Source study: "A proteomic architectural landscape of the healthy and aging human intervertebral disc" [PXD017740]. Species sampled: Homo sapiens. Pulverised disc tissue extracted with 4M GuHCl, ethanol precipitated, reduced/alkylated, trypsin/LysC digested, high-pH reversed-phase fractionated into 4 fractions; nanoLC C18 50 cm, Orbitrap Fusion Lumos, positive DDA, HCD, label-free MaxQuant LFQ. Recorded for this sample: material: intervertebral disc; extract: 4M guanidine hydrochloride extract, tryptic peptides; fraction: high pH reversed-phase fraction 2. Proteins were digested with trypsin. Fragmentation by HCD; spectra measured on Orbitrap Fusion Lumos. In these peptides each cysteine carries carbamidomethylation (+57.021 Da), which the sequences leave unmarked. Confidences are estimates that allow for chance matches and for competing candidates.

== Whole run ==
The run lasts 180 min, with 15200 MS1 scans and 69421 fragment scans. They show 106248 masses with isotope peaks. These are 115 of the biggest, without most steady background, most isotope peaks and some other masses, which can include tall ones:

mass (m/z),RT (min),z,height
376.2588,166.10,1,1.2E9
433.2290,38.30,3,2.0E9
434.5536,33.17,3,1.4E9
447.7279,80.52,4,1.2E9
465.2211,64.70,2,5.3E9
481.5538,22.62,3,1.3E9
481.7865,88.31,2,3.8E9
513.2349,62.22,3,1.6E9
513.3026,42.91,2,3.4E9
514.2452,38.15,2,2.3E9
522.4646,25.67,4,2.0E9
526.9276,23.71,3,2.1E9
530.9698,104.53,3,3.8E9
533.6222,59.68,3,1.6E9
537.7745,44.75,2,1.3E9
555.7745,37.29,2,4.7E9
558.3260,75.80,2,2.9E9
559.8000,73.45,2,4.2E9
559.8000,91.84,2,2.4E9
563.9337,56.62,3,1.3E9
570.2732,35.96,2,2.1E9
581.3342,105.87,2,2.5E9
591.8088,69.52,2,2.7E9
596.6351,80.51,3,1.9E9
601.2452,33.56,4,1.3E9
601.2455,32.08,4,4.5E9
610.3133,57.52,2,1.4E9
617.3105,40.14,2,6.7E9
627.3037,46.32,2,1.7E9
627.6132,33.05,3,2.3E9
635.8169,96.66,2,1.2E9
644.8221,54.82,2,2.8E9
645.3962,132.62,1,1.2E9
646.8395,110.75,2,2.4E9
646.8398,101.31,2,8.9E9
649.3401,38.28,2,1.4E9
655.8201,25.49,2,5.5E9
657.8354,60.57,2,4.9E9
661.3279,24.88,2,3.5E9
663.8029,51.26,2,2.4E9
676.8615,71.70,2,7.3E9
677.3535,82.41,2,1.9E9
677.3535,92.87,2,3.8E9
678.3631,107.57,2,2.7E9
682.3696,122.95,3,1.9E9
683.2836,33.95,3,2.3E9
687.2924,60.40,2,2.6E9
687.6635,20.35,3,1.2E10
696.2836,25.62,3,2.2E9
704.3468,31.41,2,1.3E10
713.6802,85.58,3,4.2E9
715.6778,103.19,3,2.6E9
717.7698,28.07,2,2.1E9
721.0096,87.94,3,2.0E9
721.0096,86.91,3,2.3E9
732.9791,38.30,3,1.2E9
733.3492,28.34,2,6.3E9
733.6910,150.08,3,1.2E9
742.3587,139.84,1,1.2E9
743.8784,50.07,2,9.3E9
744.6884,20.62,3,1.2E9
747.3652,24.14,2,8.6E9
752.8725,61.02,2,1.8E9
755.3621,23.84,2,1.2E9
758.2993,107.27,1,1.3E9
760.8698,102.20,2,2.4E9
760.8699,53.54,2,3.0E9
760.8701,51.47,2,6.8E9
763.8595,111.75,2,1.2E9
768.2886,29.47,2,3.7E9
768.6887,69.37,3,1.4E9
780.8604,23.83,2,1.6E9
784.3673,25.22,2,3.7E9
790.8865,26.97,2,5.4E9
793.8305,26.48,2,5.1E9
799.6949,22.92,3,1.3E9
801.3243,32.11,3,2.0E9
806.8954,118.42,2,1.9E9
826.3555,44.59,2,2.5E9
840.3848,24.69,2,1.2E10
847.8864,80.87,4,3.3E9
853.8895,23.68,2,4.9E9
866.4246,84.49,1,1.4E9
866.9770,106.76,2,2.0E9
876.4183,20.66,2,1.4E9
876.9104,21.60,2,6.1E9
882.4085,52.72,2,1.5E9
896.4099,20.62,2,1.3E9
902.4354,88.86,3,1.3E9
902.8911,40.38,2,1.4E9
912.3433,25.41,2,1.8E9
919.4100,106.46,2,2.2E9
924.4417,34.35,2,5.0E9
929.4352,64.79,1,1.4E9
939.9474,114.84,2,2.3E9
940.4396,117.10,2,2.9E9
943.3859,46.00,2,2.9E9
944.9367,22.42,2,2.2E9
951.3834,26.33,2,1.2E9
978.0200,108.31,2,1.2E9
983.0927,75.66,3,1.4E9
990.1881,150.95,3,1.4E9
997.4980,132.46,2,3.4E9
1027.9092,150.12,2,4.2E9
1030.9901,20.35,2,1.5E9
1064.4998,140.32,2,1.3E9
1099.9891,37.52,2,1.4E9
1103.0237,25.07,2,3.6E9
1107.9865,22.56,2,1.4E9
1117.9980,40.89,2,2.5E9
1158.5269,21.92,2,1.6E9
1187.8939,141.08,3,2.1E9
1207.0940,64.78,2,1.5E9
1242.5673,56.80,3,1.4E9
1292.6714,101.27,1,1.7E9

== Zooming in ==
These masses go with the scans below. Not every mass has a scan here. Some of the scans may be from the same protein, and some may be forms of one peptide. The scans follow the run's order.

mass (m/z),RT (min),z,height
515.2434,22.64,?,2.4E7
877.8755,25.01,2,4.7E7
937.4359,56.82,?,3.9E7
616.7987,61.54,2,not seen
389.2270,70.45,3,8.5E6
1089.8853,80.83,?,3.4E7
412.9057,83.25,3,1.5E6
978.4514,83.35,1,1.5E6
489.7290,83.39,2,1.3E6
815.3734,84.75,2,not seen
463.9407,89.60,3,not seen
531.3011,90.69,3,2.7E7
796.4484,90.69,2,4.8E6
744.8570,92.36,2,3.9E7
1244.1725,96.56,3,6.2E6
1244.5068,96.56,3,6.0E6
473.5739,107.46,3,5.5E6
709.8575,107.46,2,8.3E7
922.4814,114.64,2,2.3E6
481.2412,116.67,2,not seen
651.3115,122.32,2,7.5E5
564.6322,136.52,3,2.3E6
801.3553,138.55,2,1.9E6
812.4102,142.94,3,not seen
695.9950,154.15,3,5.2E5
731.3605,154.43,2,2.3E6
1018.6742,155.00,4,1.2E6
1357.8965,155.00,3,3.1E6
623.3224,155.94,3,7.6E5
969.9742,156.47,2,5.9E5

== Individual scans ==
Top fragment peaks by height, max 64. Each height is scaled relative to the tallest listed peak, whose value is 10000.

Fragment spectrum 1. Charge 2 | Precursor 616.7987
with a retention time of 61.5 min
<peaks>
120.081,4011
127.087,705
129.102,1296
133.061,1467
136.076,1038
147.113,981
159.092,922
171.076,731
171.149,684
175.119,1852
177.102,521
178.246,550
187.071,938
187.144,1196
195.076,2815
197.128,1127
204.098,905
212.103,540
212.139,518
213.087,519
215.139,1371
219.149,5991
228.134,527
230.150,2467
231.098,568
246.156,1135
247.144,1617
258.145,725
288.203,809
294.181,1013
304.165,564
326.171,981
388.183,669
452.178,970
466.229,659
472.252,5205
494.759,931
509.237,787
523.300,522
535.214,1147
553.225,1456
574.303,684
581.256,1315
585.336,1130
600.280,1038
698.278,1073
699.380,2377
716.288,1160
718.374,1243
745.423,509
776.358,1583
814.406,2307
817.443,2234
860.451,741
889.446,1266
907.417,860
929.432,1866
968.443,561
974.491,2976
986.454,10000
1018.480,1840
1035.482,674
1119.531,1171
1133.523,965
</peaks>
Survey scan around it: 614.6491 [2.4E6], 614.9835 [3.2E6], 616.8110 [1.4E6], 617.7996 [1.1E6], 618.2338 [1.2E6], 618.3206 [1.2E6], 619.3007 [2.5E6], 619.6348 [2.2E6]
Matched peaks:
175.119 y(1)
246.156 y(2)
472.252 y(4)
585.336 y(5)
699.380 y(6)
814.406 y(7)
929.432 y(8)
986.454 y(9)
1133.523 y(10)
247.144 b(2)
304.165 b(3)
968.443 y(9)-H2O
219.149 a(2)
228.134 internal NI
120.081 imm F
Candidate: VFGN(+0.98)N(+0.98)NIPEAR
Estimated confidence: 98%
Also possible: none
Source protein: Matrix-remodeling-associated protein 5 (MXRA5, Q9NR99)

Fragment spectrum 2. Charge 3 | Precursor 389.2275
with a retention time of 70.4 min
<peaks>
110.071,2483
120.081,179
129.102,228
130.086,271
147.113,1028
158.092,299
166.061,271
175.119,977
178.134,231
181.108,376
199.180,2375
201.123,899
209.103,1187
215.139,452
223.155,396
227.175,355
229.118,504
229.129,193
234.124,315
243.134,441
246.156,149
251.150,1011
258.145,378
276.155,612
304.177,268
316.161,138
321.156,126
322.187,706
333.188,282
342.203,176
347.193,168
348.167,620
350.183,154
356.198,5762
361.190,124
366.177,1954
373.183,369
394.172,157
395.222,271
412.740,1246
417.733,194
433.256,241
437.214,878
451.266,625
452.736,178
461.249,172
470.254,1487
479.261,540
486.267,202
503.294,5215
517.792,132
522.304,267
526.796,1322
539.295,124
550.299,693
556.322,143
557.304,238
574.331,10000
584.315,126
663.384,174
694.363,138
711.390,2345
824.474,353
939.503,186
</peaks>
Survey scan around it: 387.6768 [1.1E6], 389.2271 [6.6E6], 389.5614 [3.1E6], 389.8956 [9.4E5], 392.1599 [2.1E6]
Matched peaks:
175.119 y(1)
246.156 y(2)
333.188 y(3)
503.294 y(5)
574.331 y(6)
711.390 y(7)
356.198 y(7)^2
824.474 y(8)
412.740 y(8)^2
939.503 y(9)
470.254 y(9)^2
526.796 y(10)^2
227.175 b(2)
342.203 b(3)
663.384 b(6)
158.092 y(1)-NH3
229.129 y(2)-NH3
316.161 y(3)-NH3
373.183 y(4)-NH3
486.267 y(5)-NH3
556.322 y(6)-H2O
557.304 y(6)-NH3
694.363 y(7)-NH3
347.193 y(7)-H2O^2
461.249 y(9)-H2O^2
517.792 y(10)-H2O^2
199.180 a(2)
181.108 internal HA-CO
201.123 internal LD-CO
209.103 internal HA
223.155 internal LH-CO
229.118 internal LD
251.150 internal LH
258.145 internal LGS
322.187 internal LHA
366.177 internal DLH
437.214 internal DLHA
479.261 internal LDLH
110.071 imm H
Candidate: LLDLHALGSAR
Estimated confidence: 99%
Also possible: none
Source protein: Ferritin light chain (FTL, P02792)

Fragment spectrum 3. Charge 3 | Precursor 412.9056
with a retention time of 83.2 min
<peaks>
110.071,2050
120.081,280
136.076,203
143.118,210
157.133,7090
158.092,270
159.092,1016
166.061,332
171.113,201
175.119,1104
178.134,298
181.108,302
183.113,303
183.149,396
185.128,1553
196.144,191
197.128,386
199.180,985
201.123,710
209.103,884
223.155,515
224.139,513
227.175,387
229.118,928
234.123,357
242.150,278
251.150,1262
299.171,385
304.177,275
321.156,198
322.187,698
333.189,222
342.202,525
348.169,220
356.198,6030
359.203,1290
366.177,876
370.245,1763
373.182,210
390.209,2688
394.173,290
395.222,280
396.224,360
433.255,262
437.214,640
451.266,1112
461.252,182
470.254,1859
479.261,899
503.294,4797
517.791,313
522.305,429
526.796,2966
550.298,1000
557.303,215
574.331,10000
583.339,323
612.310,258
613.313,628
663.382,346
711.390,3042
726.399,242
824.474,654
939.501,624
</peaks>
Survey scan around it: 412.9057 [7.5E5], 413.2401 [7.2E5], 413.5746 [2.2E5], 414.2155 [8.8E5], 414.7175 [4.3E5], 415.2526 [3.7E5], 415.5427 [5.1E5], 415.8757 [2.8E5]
Against scan 2, this peptide measures about 71.03 Da heavier. The peaks in common include that scan's y(5), y(6), y(7), y(7)^2, y(8), y(9), y(9)^2 and y(10)^2.
Matched peaks:
175.119 y(1)
333.189 y(3)
390.209 y(4)
503.294 y(5)
574.331 y(6)
711.390 y(7)
356.198 y(7)^2
824.474 y(8)
939.501 y(9)
470.254 y(9)^2
526.796 y(10)^2
583.339 y(11)^2
185.128 b(2)
663.382 b(6)
158.092 y(1)-NH3
373.182 y(4)-NH3
557.303 y(6)-NH3
461.252 y(9)-H2O^2
517.791 y(10)-H2O^2
157.133 a(2)
143.118 internal LG-CO
171.113 internal LG
181.108 internal HA-CO
199.180 internal LL-CO
201.123 internal LD-CO
209.103 internal HA
223.155 internal LH-CO
227.175 internal LL
229.118 internal LD
242.150 internal ALG
251.150 internal LH
322.187 internal LHA
342.202 internal LLD
366.177 internal DLH
437.214 internal DLHA
479.261 internal LDLH
110.071 imm H
Candidate: ALLDLHALGSAR
Estimated confidence: 99%
Also possible: none
Source protein: Ferritin light chain (FTL, P02792)

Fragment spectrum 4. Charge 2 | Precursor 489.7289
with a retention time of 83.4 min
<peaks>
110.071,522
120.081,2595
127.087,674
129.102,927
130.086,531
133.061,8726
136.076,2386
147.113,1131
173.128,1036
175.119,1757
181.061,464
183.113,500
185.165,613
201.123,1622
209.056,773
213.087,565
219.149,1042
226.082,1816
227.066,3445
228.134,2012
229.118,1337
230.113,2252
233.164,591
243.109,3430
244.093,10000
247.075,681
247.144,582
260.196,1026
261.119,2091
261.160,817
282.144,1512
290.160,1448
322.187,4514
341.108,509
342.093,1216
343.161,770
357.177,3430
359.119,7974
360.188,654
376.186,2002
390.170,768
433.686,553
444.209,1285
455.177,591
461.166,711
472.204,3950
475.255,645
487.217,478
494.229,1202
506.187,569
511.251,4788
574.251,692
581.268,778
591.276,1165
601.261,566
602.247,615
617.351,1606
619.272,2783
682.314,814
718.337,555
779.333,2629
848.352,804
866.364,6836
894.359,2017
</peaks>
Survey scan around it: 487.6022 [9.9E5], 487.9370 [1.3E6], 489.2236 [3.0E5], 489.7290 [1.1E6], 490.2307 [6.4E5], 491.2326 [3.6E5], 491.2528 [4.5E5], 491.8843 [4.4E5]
Matched peaks:
133.061 y(1)
261.119 y(2)
360.188 y(3)
244.093 b(2)
359.119 b(3)
472.204 b(4)
619.272 b(5)
718.337 b(6)
243.109 y(2)-H2O
343.161 y(3)-NH3
226.082 b(2)-H2O
227.066 b(2)-NH3
341.108 b(3)-H2O
342.093 b(3)-NH3
455.177 b(4)-NH3
601.261 b(5)-H2O
602.247 b(5)-NH3
444.209 a(4)
591.276 a(5)
201.123 internal DL-CO
219.149 internal FV-CO
228.134 internal VQ
229.118 internal DL
233.164 internal LF-CO
247.144 internal FV
261.160 internal LF
357.177 internal QDL
376.186 internal DLF
475.255 internal DLFV
120.081 imm F
Candidate: DQDLFVQN
Estimated confidence: 99%
Also possible: none
Source protein: Microfibril-associated glycoprotein 4 (MFAP4, P55083)

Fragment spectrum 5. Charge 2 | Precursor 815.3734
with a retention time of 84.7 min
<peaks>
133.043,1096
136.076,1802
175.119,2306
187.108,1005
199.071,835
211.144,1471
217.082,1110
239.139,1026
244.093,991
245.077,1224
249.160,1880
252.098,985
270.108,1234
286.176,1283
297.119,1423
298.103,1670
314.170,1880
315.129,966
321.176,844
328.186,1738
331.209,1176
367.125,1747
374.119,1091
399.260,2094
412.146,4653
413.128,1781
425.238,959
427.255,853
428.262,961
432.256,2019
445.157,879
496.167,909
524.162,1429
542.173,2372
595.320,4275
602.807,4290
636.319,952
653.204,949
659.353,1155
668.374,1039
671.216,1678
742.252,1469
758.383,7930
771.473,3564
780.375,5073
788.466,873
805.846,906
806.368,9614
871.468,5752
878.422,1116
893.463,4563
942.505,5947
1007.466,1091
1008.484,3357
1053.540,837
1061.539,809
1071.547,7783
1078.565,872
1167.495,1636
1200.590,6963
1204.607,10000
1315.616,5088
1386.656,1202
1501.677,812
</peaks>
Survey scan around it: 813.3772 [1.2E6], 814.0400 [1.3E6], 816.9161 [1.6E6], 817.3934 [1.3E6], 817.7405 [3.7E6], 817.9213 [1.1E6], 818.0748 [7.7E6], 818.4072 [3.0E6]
Matched peaks:
175.119 y(1)
331.209 y(3)
432.256 y(4)
595.320 y(5)
758.383 y(6)
871.468 y(7)
942.505 y(8)
1071.547 y(9)
1200.590 y(10)
1315.616 y(11)
1386.656 y(12)
1501.677 y(13)
244.093 b(2)
315.129 b(3)
1053.540 y(9)-H2O
297.119 b(3)-H2O
298.103 b(3)-NH3
412.146 b(4)-H2O
413.128 b(4)-NH3
542.173 b(5)-NH3
671.216 b(6)-NH3
742.252 b(7)-NH3
806.368 prec-H2O^2
217.082 internal DE-CO
245.077 internal DE
314.170 internal EAL
374.119 internal DEE
445.157 internal ADEE
136.076 imm Y
Candidate: QDADEEALYYTGVR
Estimated confidence: 99%
Also possible: none
Source protein: Matrix-remodeling-associated protein 5 (MXRA5, Q9NR99)

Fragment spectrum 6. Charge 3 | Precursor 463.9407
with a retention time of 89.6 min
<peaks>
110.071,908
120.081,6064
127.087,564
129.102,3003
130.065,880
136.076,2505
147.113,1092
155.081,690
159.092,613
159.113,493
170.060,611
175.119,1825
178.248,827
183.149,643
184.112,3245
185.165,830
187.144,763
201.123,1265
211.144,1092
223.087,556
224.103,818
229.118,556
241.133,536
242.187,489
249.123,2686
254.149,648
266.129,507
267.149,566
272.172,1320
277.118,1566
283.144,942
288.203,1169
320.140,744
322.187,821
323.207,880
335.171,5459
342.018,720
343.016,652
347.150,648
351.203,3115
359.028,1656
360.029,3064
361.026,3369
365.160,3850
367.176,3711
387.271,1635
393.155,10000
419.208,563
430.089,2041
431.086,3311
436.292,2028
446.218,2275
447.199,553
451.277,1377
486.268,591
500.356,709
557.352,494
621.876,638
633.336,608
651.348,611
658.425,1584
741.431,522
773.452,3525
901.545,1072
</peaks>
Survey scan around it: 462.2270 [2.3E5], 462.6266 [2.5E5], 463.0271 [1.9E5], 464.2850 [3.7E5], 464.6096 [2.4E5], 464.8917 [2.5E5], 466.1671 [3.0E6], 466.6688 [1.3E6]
Matched peaks:
175.119 y(1)
288.203 y(2)
387.271 y(3)
500.356 y(4)
658.425 y(6)
773.452 y(7)
901.545 y(8)
451.277 y(8)^2
557.352 y(10)^2
621.876 y(11)^2
277.118 b(2)
249.123 a(2)
120.081 imm F
Candidate: FEVLKN(+0.98)GTLVIR
Estimated confidence: 99%
Also possible: none
Source protein: Matrix-remodeling-associated protein 5 (MXRA5, Q9NR99)

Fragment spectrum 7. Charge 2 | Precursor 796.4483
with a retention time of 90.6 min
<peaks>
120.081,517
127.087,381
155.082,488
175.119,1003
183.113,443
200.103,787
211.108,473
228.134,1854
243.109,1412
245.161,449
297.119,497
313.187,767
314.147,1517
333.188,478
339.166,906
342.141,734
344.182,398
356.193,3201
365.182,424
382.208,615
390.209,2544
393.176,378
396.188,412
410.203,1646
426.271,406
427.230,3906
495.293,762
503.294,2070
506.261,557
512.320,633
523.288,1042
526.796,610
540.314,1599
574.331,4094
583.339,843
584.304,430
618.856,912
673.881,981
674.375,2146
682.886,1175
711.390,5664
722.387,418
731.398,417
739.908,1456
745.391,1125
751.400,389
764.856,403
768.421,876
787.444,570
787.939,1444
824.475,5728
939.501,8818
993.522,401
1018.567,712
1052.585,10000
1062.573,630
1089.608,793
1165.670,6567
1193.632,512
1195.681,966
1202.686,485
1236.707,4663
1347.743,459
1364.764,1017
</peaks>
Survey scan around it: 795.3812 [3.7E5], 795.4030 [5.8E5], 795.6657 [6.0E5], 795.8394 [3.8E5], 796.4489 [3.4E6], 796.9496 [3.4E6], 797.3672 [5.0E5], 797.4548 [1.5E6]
Against scan 3, this peptide measures about 355.19 Da heavier. The peaks in common include that scan's y(4), y(5), y(6), y(7), y(8), y(9), y(10)^2 and y(11)^2. Shifted by that mass: scan 3's b(2) to 540.314 (b(5) here), b(6) to 1018.567 (b(9) here).
Matched peaks:
175.119 y(1)
333.188 y(3)
390.209 y(4)
503.294 y(5)
574.331 y(6)
711.390 y(7)
824.475 y(8)
939.501 y(9)
1052.585 y(10)
526.796 y(10)^2
1165.670 y(11)
583.339 y(11)^2
1236.707 y(12)
618.856 y(12)^2
1364.764 y(13)
682.886 y(13)^2
739.908 y(14)^2
228.134 b(2)
356.193 b(3)
427.230 b(4)
540.314 b(5)
768.421 b(7)
1018.567 b(9)
1089.608 b(10)
1202.686 b(11)
673.881 b(13)^2
1347.743 y(13)-NH3
674.375 y(13)-NH3^2
731.398 y(14)-NH3^2
211.108 b(2)-NH3
339.166 b(3)-NH3
410.203 b(4)-NH3
523.288 b(5)-NH3
751.400 b(7)-NH3
512.320 a(5)
787.444 prec-H2O^2
787.939 prec-NH3^2
200.103 internal QA
243.109 internal NQ
313.187 internal QAL
314.147 internal NQA
426.271 internal QALL
Candidate: LNQALLDLHALGSAR
Estimated confidence: 99%
Also possible: none
Source protein: Ferritin light chain (FTL, P02792)

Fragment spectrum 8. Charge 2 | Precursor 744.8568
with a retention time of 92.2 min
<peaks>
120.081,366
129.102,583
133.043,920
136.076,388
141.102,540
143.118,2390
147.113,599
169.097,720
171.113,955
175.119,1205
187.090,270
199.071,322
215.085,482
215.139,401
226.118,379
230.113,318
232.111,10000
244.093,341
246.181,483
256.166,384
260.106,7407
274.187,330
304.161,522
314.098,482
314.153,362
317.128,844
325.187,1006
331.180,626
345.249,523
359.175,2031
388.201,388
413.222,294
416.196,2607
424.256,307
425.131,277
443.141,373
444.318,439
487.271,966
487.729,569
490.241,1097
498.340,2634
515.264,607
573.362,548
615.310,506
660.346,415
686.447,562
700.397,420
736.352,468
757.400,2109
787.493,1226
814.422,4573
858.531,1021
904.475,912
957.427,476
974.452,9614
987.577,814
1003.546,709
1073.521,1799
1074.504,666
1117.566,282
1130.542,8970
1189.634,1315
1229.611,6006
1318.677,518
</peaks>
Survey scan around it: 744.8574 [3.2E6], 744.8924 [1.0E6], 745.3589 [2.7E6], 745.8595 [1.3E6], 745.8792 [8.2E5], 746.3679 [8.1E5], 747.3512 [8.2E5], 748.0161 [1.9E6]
Matched peaks:
175.119 y(1)
304.161 y(2)
490.241 y(3)
660.346 y(5)
757.400 y(6)
814.422 y(7)
974.452 y(8)
487.729 y(8)^2
1073.521 y(9)
1130.542 y(10)
1229.611 y(11)
615.310 y(11)^2
260.106 b(2)
359.175 b(3)
416.196 b(4)
515.264 b(5)
957.427 y(8)-NH3
133.043 a(1)
232.111 a(2)
331.180 a(3)
388.201 a(4)
487.271 a(5)
736.352 prec-NH3^2
143.118 internal GL-CO
171.113 internal GL
256.166 internal VVG
317.128 internal GVC
325.187 internal GPGL
Candidate: CVVGVCGPGLWER
Estimated confidence: 99%
Also possible: none
Source protein: Extracellular superoxide dismutase [Cu-Zn] (SOD3, P08294)

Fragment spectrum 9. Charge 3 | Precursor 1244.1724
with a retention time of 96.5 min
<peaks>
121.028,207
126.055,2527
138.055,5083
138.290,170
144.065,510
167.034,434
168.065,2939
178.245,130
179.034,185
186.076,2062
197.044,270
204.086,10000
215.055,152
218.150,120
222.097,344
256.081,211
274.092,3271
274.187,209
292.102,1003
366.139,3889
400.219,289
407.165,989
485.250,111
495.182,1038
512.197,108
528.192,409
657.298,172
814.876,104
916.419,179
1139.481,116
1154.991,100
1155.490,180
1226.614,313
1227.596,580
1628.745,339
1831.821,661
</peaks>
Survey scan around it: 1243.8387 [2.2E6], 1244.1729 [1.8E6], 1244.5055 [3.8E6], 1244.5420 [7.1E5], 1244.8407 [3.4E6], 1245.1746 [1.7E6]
Matched peaks: none
Candidate: none found

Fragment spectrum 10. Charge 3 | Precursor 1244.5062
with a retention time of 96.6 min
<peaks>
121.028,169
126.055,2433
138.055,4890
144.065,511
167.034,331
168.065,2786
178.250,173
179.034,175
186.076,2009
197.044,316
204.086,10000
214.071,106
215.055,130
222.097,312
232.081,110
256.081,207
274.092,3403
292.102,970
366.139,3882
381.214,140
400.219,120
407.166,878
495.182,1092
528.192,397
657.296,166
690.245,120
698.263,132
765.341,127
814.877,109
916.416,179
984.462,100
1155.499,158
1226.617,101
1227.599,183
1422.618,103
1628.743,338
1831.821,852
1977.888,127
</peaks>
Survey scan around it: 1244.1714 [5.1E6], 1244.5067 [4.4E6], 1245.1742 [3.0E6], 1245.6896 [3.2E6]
Matched peaks: none
Candidate: no peptide assigned

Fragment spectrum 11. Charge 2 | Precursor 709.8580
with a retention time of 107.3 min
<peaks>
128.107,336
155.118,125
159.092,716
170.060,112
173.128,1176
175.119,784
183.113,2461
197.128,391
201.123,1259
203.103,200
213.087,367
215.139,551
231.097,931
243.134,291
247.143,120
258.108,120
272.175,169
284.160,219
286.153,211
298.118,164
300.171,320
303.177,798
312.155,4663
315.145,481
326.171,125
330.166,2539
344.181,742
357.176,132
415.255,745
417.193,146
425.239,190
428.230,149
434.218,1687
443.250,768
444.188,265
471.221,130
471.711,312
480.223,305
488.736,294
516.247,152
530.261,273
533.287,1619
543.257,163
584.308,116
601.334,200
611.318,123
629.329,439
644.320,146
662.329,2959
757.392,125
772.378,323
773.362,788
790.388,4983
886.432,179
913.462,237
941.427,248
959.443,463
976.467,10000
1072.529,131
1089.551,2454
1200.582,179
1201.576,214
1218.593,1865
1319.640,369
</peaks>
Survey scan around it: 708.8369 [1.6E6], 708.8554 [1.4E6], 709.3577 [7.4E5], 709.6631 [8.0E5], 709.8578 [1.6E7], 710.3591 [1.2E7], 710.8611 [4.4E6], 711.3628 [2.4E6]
Matched peaks:
175.119 y(1)
303.177 y(2)
434.218 y(3)
533.287 y(4)
662.329 y(5)
790.388 y(6)
976.467 y(7)
488.736 y(7)^2
1089.551 y(8)
1218.593 y(9)
1319.640 y(10)
201.123 b(2)
330.166 b(3)
443.250 b(4)
629.329 b(5)
757.392 b(6)
886.432 b(7)
286.153 y(2)-NH3
417.193 y(3)-NH3
644.320 y(5)-H2O
772.378 y(6)-H2O
773.362 y(6)-NH3
959.443 y(7)-NH3
480.223 y(7)-NH3^2
1072.529 y(8)-NH3
1200.582 y(9)-H2O
1201.576 y(9)-NH3
183.113 b(2)-H2O
312.155 b(3)-H2O
425.239 b(4)-H2O
611.318 b(5)-H2O
173.128 a(2)
415.255 a(4)
601.334 a(5)
203.103 internal TE-CO
213.087 internal TE-H2O
215.139 internal EI-CO
231.097 internal TE
243.134 internal EI
258.108 internal QE
272.175 internal IW-CO
300.171 internal IW
315.145 internal WQ
326.171 internal TEI-H2O
344.181 internal TEI
357.176 internal QEV
428.230 internal IWQ
444.188 internal WQE
530.261 internal TEIW
543.257 internal WQEV
159.092 imm W
Candidate: VTEIWQEVMQR
Estimated confidence: 99%
Also possible: none
Source protein: Extracellular superoxide dismutase [Cu-Zn] (SOD3, P08294)

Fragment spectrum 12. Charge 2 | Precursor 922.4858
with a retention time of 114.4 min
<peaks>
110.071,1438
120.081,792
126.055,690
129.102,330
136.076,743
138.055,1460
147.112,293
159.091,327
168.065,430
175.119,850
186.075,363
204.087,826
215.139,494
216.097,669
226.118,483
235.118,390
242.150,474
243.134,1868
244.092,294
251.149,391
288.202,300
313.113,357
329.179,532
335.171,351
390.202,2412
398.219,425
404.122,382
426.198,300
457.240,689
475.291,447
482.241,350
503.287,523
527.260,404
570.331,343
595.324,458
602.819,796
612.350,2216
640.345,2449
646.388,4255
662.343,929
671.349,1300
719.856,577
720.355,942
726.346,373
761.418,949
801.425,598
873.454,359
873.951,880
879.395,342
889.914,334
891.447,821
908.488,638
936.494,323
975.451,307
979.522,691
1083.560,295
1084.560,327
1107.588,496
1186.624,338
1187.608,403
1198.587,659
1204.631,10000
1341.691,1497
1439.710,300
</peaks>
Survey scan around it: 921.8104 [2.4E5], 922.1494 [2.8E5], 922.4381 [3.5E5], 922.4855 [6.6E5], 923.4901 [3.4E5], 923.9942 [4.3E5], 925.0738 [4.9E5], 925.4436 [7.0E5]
Matched peaks:
175.119 y(1)
288.202 y(2)
646.388 y(6)
761.418 y(7)
908.488 y(8)
979.522 y(9)
1107.588 y(10)
1204.631 y(11)
602.819 y(11)^2
1341.691 y(12)
671.349 y(12)^2
801.425 y(14)^2
243.134 b(2)
390.202 b(3)
503.287 b(4)
640.345 b(5)
936.494 b(8)
1083.560 b(9)
1198.587 b(10)
1186.624 y(11)-H2O
1187.608 y(11)-NH3
662.343 y(12)-H2O^2
215.139 a(2)
475.291 a(4)
612.350 a(5)
226.118 internal PQ
235.118 internal HP
251.149 internal IH
398.219 internal FIH
527.260 internal EFIH
110.071 imm H
120.081 imm F
1084.560 b(9) M+1
Candidate: IEFIHPQAFN(+0.98)GLTSLR
Estimated confidence: 99%
Also possible: none
Source protein: Matrix-remodeling-associated protein 5 (MXRA5, Q9NR99)

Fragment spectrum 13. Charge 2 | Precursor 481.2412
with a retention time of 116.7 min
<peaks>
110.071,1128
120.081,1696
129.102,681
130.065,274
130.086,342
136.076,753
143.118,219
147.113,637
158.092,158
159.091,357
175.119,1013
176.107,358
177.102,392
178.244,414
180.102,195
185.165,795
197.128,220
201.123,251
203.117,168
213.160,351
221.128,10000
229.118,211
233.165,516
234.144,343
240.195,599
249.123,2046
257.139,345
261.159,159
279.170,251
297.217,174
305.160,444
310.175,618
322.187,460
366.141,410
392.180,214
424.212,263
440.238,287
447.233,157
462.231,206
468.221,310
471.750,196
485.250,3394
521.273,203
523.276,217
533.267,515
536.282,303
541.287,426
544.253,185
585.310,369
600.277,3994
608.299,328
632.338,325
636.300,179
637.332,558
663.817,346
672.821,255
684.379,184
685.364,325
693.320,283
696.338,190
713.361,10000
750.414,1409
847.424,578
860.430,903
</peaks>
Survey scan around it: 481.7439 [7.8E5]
Matched peaks:
175.119 y(1)
322.187 y(2)
485.250 y(3)
600.277 y(4)
713.361 y(5)
860.430 y(6)
249.123 b(2)
158.092 y(1)-NH3
305.160 y(2)-NH3
468.221 y(3)-NH3
696.338 y(5)-NH3
221.128 a(2)
201.123 internal LD-CO
229.118 internal LD
233.165 internal FL-CO
261.159 internal FL
392.180 internal LDY
120.081 imm F
136.076 imm Y
Candidate: TFLDYFR
Estimated confidence: 99%
Also possible: none
Source protein: Matrix-remodeling-associated protein 5 (MXRA5, Q9NR99)

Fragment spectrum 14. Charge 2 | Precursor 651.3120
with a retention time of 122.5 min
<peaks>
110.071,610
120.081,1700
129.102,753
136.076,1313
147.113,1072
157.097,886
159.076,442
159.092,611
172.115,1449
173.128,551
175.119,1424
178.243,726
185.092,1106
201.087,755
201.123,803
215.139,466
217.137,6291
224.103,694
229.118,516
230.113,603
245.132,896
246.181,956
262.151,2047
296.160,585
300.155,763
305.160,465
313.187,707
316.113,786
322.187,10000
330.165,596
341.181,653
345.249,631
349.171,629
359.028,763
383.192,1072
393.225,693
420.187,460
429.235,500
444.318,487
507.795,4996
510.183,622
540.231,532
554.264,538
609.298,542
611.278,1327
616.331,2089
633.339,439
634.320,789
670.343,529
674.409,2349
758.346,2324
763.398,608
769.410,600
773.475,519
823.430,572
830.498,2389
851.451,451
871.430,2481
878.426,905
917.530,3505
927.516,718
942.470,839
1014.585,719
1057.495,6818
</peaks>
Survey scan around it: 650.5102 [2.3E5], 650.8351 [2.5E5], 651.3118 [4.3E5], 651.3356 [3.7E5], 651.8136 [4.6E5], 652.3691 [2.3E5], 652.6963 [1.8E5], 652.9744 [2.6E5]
Matched peaks:
175.119 y(1)
262.151 y(2)
611.278 y(5)
758.346 y(6)
871.430 y(7)
942.470 y(8)
1057.495 y(9)
245.132 b(2)
217.137 a(2)
300.155 internal IDA
120.081 imm F
Candidate: MIDALFSFDSR
Estimated confidence: 99%
Also possible: none
Source protein: Matrix-remodeling-associated protein 5 (MXRA5, Q9NR99)

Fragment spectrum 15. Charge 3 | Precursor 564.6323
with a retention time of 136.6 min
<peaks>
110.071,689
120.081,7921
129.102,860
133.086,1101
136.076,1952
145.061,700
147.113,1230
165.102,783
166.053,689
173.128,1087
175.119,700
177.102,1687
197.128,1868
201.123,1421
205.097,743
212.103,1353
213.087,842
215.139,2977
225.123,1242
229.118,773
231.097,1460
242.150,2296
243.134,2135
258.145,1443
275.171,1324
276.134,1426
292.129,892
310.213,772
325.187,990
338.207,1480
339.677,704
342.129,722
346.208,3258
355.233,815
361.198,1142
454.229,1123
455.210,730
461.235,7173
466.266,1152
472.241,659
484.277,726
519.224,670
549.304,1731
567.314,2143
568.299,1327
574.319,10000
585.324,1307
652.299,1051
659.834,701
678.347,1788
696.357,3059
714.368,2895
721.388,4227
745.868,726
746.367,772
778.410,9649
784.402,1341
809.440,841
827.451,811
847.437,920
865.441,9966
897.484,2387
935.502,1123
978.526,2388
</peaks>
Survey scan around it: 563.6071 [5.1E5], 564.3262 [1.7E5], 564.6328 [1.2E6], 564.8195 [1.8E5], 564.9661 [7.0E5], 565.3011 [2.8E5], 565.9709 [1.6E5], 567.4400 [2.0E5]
Matched peaks:
147.113 y(1)
275.171 y(2)
346.208 y(3)
461.235 y(4)
574.319 y(5)
721.388 y(6)
361.198 y(6)^2
778.410 y(7)
865.441 y(8)
978.526 y(9)
243.134 b(2)
484.277 b(4)
585.324 b(5)
714.368 b(6)
827.451 b(7)
129.102 y(1)-H2O
258.145 y(2)-NH3
847.437 y(8)-H2O
659.834 y(12)-H2O^2
225.123 b(2)-H2O
338.207 b(3)-H2O
466.266 b(4)-H2O
567.314 b(5)-H2O
568.299 b(5)-NH3
696.357 b(6)-H2O
809.440 b(7)-H2O
215.139 a(2)
145.061 internal SG
173.128 internal LS-CO
177.102 internal GF-CO
201.123 internal LS
205.097 internal GF
213.087 internal TE-H2O
229.118 internal LD
231.097 internal TE
242.150 internal LQ
292.129 internal SGF
355.233 internal LLQ
472.241 internal LQTE
120.081 imm F
Candidate: ELLQTELSGFLDAQK
Estimated confidence: 99%
Also possible: none
Source protein: Protein S100-A1 (S100A1, P23297)

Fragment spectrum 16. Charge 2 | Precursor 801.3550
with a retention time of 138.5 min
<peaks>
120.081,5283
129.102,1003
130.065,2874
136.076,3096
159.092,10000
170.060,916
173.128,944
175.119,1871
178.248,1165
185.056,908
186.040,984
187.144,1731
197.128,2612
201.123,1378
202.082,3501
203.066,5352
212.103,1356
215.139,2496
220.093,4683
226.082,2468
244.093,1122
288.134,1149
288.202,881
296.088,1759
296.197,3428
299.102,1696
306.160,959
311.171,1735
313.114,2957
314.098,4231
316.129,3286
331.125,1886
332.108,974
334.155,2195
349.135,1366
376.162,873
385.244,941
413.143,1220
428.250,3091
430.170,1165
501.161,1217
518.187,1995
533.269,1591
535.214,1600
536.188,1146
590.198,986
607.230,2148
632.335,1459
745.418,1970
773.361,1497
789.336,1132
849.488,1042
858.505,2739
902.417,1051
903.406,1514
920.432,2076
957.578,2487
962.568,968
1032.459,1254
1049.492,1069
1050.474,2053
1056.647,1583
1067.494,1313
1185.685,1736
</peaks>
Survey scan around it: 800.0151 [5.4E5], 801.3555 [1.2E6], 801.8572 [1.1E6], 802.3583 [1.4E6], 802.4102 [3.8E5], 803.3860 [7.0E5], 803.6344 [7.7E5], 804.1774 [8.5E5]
Matched peaks:
220.093 y(2)
349.135 y(3)
535.214 y(4)
215.139 b(2)
385.244 b(4)
773.361 b(7)
920.432 b(8)
1067.494 b(9)
202.082 y(2)-H2O
203.066 y(2)-NH3
331.125 y(3)-H2O
332.108 y(3)-NH3
518.187 y(4)-NH3
197.128 b(2)-H2O
296.197 b(3)-H2O
902.417 b(8)-H2O
903.406 b(8)-NH3
1049.492 b(9)-H2O
1050.474 b(9)-NH3
187.144 a(2)
173.128 internal TV-CO
201.123 internal TV
226.082 internal EN-H2O
244.093 internal EN
288.134 internal WE-CO
306.160 internal FW-CO
316.129 internal WE
334.155 internal FW
376.162 internal NNF
430.170 internal WEN
120.081 imm F
159.092 imm W
Candidate: LTVACNNFFWENS
Estimated confidence: 99%
Also possible: none
Source protein: Protein S100-A1 (S100A1, P23297)

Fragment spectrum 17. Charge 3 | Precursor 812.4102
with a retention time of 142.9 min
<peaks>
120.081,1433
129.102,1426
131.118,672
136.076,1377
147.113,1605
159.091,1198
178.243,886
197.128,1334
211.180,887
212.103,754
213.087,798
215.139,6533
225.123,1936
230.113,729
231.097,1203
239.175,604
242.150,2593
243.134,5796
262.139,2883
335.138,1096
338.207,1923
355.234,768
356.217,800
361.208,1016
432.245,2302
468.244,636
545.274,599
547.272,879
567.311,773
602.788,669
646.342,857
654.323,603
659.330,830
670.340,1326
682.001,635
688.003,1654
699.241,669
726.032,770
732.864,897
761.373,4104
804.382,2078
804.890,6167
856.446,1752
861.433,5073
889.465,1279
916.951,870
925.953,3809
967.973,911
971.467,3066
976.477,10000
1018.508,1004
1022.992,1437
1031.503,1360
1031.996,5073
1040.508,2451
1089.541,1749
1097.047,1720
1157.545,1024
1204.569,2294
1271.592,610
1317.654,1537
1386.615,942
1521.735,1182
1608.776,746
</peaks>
Relative to scan 15, this peptide measures about 743.33 Da heavier. Recurring here: that scan's b(2) and y(1). Shifted by that mass, divided by the ion's charge: scan 15's y(2) to 1018.508 (y(9) here), y(3) to 1089.541 (y(10) here), y(4) to 1204.569 (y(11) here), y(5) to 1317.654 (y(12) here), y(6)^2 to 732.864 (y(13)^2 here).
Matched peaks:
147.113 y(1)
262.139 y(2)
361.208 y(3)
432.245 y(4)
547.272 y(5)
646.342 y(6)
761.373 y(7)
889.465 y(8)
1018.508 y(9)
1089.541 y(10)
545.274 y(10)^2
1204.569 y(11)
602.788 y(11)^2
1317.654 y(12)
659.330 y(12)^2
732.864 y(13)^2
1521.735 y(14)
1608.776 y(15)
804.890 y(15)^2
861.433 y(16)^2
925.953 y(17)^2
976.477 y(18)^2
1040.508 y(19)^2
1097.047 y(20)^2
243.134 b(2)
356.217 b(3)
129.102 y(1)-H2O
916.951 y(17)-H2O^2
967.973 y(18)-NH3^2
1031.503 y(19)-H2O^2
1031.996 y(19)-NH3^2
225.123 b(2)-H2O
338.207 b(3)-H2O
567.311 b(5)-H2O
215.139 a(2)
212.103 internal QT-H2O
213.087 internal TE-H2O
230.113 internal QT
231.097 internal TE
242.150 internal LQ
355.234 internal LLQ
120.081 imm F
Candidate: ELLQTELSGFLDAQ(+0.98)KDVDAVDK
Estimated confidence: 99%
Also possible: none
Source protein: Protein S100-A1 (S100A1, P23297)

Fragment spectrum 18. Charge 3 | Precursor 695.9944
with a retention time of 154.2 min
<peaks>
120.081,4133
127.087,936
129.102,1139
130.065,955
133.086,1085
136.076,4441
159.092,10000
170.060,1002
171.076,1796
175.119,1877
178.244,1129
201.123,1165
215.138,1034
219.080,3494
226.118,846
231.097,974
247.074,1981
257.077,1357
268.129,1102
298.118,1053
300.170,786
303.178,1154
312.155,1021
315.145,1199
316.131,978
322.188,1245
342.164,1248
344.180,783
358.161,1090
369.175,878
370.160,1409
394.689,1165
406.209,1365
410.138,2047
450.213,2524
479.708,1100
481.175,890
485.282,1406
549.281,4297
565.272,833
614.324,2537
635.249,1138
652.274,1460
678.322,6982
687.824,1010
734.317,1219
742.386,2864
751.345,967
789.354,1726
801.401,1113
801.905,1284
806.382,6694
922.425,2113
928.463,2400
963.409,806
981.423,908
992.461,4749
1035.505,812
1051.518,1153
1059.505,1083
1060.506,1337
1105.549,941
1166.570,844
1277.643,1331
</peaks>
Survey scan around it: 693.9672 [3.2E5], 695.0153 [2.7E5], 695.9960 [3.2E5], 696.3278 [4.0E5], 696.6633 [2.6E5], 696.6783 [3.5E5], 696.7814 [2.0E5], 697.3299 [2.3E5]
Matched peaks:
175.119 y(1)
303.178 y(2)
450.213 y(3)
549.281 y(4)
678.322 y(5)
806.382 y(6)
992.461 y(7)
1105.549 y(8)
247.074 b(2)
410.138 b(3)
481.175 b(4)
652.274 b(5)
751.345 b(6)
485.282 y(4)-CH4SO
614.324 y(5)-CH4SO
742.386 y(6)-CH4SO
789.354 y(6)-NH3
394.689 y(6)-H2O^2
928.463 y(7)-CH4SO
635.249 b(5)-NH3
734.317 b(6)-NH3
219.080 a(2)
201.123 internal VT
231.097 internal TE
300.170 internal IW
315.145 internal WQ
344.180 internal TEI
406.209 internal YAK(+43.01)
136.076 imm Y
159.092 imm W
Candidate: DMYAK(+43.01)VTEIWQEVM(+15.99)QR
Estimated confidence: 90%
Also possible: none
Source protein: Extracellular superoxide dismutase [Cu-Zn] (SOD3, P08294)

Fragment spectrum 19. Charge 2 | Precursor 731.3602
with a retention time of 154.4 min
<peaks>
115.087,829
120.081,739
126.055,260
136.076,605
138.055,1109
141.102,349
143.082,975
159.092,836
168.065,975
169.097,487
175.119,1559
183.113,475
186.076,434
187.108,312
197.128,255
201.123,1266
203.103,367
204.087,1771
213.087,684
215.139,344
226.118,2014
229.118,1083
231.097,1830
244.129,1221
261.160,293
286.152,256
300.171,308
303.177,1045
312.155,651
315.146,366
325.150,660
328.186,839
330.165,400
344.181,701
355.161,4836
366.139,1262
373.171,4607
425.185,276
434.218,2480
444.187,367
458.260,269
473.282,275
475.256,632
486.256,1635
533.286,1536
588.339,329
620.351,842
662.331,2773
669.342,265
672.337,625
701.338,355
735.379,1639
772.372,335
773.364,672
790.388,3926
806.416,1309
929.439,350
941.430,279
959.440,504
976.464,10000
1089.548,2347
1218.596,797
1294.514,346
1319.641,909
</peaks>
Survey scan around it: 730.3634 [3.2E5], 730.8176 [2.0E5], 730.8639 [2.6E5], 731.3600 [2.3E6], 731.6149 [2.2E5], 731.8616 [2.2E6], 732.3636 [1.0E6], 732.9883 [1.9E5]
Compared with scan 11, this peptide measures about 43.00 Da heavier. The peaks in common include that scan's y(3), y(4), y(5), y(6), y(7), y(8), y(9) and y(10). Shifted by that mass: that scan's b(2) to 244.129, b(3) to 373.171, b(4) to 486.256, b(5) to 672.337, b(7) to 929.439.
Matched peaks:
175.119 y(1)
303.177 y(2)
434.218 y(3)
533.286 y(4)
662.331 y(5)
790.388 y(6)
976.464 y(7)
1089.548 y(8)
1218.596 y(9)
1319.641 y(10)
143.082 b(1)
244.129 b(2)
373.171 b(3)
486.256 b(4)
672.337 b(5)
929.439 b(7)
286.152 y(2)-NH3
772.372 y(6)-H2O
773.364 y(6)-NH3
959.440 y(7)-NH3
226.118 b(2)-H2O
355.161 b(3)-H2O
115.087 a(1)
458.260 a(4)
201.123 internal EV-CO
203.103 internal TE-CO
213.087 internal TE-H2O
229.118 internal EV
231.097 internal TE
300.171 internal IW
315.146 internal WQ
344.181 internal TEI
444.187 internal WQE
159.092 imm W
Candidate: (+43.01)-VTEIWQEVMQR
Estimated confidence: 90%
Also possible: none
Source protein: Extracellular superoxide dismutase [Cu-Zn] (SOD3, P08294)

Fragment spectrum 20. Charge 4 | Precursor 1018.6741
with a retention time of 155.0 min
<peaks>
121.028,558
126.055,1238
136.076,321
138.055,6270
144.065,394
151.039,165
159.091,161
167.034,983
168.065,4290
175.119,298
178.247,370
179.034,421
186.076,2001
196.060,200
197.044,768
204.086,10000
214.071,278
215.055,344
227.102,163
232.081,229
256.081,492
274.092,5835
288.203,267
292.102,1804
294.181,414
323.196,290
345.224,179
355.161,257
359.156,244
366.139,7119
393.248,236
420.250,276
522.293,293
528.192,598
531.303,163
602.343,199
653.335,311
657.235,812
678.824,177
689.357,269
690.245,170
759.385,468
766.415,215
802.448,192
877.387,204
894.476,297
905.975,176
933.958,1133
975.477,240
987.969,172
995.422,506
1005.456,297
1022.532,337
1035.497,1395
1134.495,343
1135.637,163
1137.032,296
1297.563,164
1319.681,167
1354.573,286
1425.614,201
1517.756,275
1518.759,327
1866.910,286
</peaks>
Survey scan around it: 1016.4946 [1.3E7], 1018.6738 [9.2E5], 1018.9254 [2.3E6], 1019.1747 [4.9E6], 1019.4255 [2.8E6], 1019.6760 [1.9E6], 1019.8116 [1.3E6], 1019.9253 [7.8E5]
Matched peaks:
294.181 y(2)
393.248 y(3)
522.293 y(4)
653.335 y(5)
766.415 y(6)
894.476 y(7)
1022.532 y(8)
138.055 HexNAc fragment oxonium
144.065 HexNAc fragment oxonium
168.065 HexNAc-2H2O oxonium
186.076 HexNAc-H2O oxonium
204.086 HexNAc oxonium
274.092 NeuAc-H2O oxonium
292.102 NeuAc oxonium
366.139 HexHexNAc oxonium
528.192 Hex2HexNAc oxonium
657.235 HexHexNAcNeuAc oxonium
933.958 Y0^2
1035.497 Y1^2
1137.032 Y2^2
1866.910 Y0
Candidate: LGACN(+2204.77)DTLQQLMEVFK
Estimated confidence: 90%
Also possible: none
Source protein: Antithrombin-III (SERPINC1, P01008)

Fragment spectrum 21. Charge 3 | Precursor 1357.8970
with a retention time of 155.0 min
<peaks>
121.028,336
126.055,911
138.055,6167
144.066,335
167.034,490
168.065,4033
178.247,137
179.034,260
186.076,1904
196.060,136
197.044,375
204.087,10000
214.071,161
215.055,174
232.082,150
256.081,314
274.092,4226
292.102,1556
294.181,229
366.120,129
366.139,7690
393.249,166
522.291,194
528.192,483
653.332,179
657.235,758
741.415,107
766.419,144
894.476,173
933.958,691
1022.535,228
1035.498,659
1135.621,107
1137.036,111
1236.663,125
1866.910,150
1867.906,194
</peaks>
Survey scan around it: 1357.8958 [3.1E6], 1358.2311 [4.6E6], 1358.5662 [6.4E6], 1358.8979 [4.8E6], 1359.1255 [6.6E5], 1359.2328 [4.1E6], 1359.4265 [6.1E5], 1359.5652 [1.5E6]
Matched peaks:
294.181 y(2)
393.249 y(3)
522.291 y(4)
653.332 y(5)
766.419 y(6)
894.476 y(7)
1022.535 y(8)
1135.621 y(9)
1236.663 y(10)
138.055 HexNAc fragment oxonium
144.066 HexNAc fragment oxonium
168.065 HexNAc-2H2O oxonium
186.076 HexNAc-H2O oxonium
204.087 HexNAc oxonium
274.092 NeuAc-H2O oxonium
292.102 NeuAc oxonium
366.139 HexHexNAc oxonium
528.192 Hex2HexNAc oxonium
657.235 HexHexNAcNeuAc oxonium
933.958 Y0^2
1035.498 Y1^2
1137.036 Y2^2
1866.910 Y0
1867.906 Y0 M+1
Candidate: LGACN(+2204.77)DTLQQLMEVFK
Estimated confidence: 90%
Also possible: none
Source protein: Antithrombin-III (SERPINC1, P01008)

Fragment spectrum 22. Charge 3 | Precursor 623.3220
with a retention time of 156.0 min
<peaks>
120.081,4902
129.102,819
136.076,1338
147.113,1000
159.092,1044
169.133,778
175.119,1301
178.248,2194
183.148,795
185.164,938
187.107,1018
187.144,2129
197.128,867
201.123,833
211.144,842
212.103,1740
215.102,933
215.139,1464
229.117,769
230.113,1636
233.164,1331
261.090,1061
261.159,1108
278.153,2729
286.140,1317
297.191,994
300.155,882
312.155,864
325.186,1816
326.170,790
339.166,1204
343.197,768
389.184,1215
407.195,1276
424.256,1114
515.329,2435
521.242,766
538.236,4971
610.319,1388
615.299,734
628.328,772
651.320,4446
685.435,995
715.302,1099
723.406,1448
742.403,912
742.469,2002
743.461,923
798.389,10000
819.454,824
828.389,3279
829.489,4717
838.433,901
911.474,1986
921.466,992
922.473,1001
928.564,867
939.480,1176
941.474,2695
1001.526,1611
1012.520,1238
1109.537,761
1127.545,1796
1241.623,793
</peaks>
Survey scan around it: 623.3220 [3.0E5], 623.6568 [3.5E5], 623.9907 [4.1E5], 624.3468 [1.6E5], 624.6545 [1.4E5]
Matched peaks:
147.113 y(1)
278.153 y(2)
407.195 y(3)
538.236 y(4)
651.320 y(5)
798.389 y(6)
911.474 y(7)
1012.520 y(8)
1127.545 y(9)
230.113 b(3)
343.197 b(4)
628.328 b(7)
129.102 y(1)-H2O
389.184 y(3)-H2O
1109.537 y(9)-H2O
212.103 b(3)-H2O
325.186 b(4)-H2O
424.256 b(5)-H2O
610.319 b(7)-H2O
723.406 b(8)-H2O
838.433 b(9)-H2O
939.480 b(10)-H2O
187.107 internal VD-CO
187.144 internal TI-CO
197.128 internal TI-H2O
201.123 internal LD-CO
215.102 internal VD
215.139 internal TI
229.117 internal LD
233.164 internal LF-CO
261.090 internal ME
261.159 internal LF
286.140 internal VDA
300.155 internal DAL
521.242 internal FIME
120.081 imm F
Candidate: GATIVDALDTLFIMEMK
Estimated confidence: 99%
Also possible: none
Source protein: Mannosyl-oligosaccharide 1,2-alpha-mannosidase IA (MAN1A1, P33908)

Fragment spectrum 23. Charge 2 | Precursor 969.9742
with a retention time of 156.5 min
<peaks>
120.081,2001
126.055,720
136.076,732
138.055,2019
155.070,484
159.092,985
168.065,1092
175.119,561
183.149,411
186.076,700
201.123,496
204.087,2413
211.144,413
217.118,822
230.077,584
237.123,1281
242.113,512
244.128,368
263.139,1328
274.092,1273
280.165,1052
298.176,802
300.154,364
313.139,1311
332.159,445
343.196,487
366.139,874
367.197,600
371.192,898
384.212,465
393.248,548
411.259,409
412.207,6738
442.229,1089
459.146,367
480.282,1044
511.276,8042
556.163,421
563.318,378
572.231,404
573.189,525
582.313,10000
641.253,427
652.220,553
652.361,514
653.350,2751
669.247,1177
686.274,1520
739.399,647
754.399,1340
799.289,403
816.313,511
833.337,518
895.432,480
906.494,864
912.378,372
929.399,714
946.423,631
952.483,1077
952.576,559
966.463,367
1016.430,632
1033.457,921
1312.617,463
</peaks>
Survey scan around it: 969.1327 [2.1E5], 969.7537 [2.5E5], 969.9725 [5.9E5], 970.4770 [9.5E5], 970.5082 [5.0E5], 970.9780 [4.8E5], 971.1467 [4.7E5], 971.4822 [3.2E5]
Matched peaks:
237.123 y(2)
906.494 y(9)
230.077 b(2)
459.146 b(4)
573.189 b(5)
686.274 b(6)
833.337 b(7)
946.423 b(8)
1033.457 b(9)
556.163 b(5)-NH3
669.247 b(6)-NH3
816.313 b(7)-NH3
929.399 b(8)-NH3
1016.430 b(9)-NH3
1312.617 b(12)-H2O
120.081 imm F
Candidate: NDNDNIFLSPLSISTAFA
Estimated confidence: 90%
Also possible: none
Source protein: Antithrombin-III (SERPINC1, P01008)

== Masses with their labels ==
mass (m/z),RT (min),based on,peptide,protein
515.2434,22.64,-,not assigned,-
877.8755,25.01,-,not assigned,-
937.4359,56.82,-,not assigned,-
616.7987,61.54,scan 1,VFGN(+0.98)N(+0.98)NIPEAR,MXRA5
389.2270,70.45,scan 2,LLDLHALGSAR,FTL
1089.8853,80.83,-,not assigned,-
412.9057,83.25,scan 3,ALLDLHALGSAR,FTL
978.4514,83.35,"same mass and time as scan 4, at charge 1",DQDLFVQN,MFAP4
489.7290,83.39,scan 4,DQDLFVQN,MFAP4
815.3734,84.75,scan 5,QDADEEALYYTGVR,MXRA5
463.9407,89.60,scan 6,FEVLKN(+0.98)GTLVIR,MXRA5
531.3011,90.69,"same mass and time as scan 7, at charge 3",LNQALLDLHALGSAR,FTL
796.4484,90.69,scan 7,LNQALLDLHALGSAR,FTL
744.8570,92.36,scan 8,CVVGVCGPGLWER,SOD3
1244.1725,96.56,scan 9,not assigned,-
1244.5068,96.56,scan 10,not assigned,-
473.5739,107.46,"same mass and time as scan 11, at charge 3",VTEIWQEVMQR,SOD3
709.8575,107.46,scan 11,VTEIWQEVMQR,SOD3
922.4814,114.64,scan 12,IEFIHPQAFN(+0.98)GLTSLR,MXRA5
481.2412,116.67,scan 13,TFLDYFR,MXRA5
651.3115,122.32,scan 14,MIDALFSFDSR,MXRA5
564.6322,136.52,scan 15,ELLQTELSGFLDAQK,S100A1
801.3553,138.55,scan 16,LTVACNNFFWENS,S100A1
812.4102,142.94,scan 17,ELLQTELSGFLDAQ(+0.98)KDVDAVDK,S100A1
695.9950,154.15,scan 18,DMYAK(+43.01)VTEIWQEVM(+15.99)QR,SOD3
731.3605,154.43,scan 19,(+43.01)-VTEIWQEVMQR,SOD3
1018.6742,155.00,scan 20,LGACN(+2204.77)DTLQQLMEVFK,SERPINC1
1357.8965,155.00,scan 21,LGACN(+2204.77)DTLQQLMEVFK,SERPINC1
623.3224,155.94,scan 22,GATIVDALDTLFIMEMK,MAN1A1
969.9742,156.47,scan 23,NDNDNIFLSPLSISTAFA,SERPINC1

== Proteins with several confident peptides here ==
- Scans 1, 5, 6, 12, 13 and 14: 6 peptides of Matrix-remodeling-associated protein 5 (MXRA5, Q9NR99). These scans cover residues 139-154, 175-181, 409-422, 1701-1711, 1905-1916 and 2187-2197 of its 2828 residues.
- Scans 2, 3 and 7: 3 peptides of Ferritin light chain (FTL, P02792). These scans cover residues 107-121 of its 175 residues.
- Scans 8, 11, 18 and 19: 3 peptides of Extracellular superoxide dismutase [Cu-Zn] (SOD3, P08294). These scans cover residues 37-52 and 208-220 of its 240 residues.
- Scans 15, 16 and 17: 3 peptides of Protein S100-A1 (S100A1, P23297). These scans cover residues 36-57 and 82-94 of its 94 residues.
- Scans 20, 21 and 23: 2 peptides of Antithrombin-III (SERPINC1, P01008). These scans cover residues 103-120 and 124-139 of its 464 residues.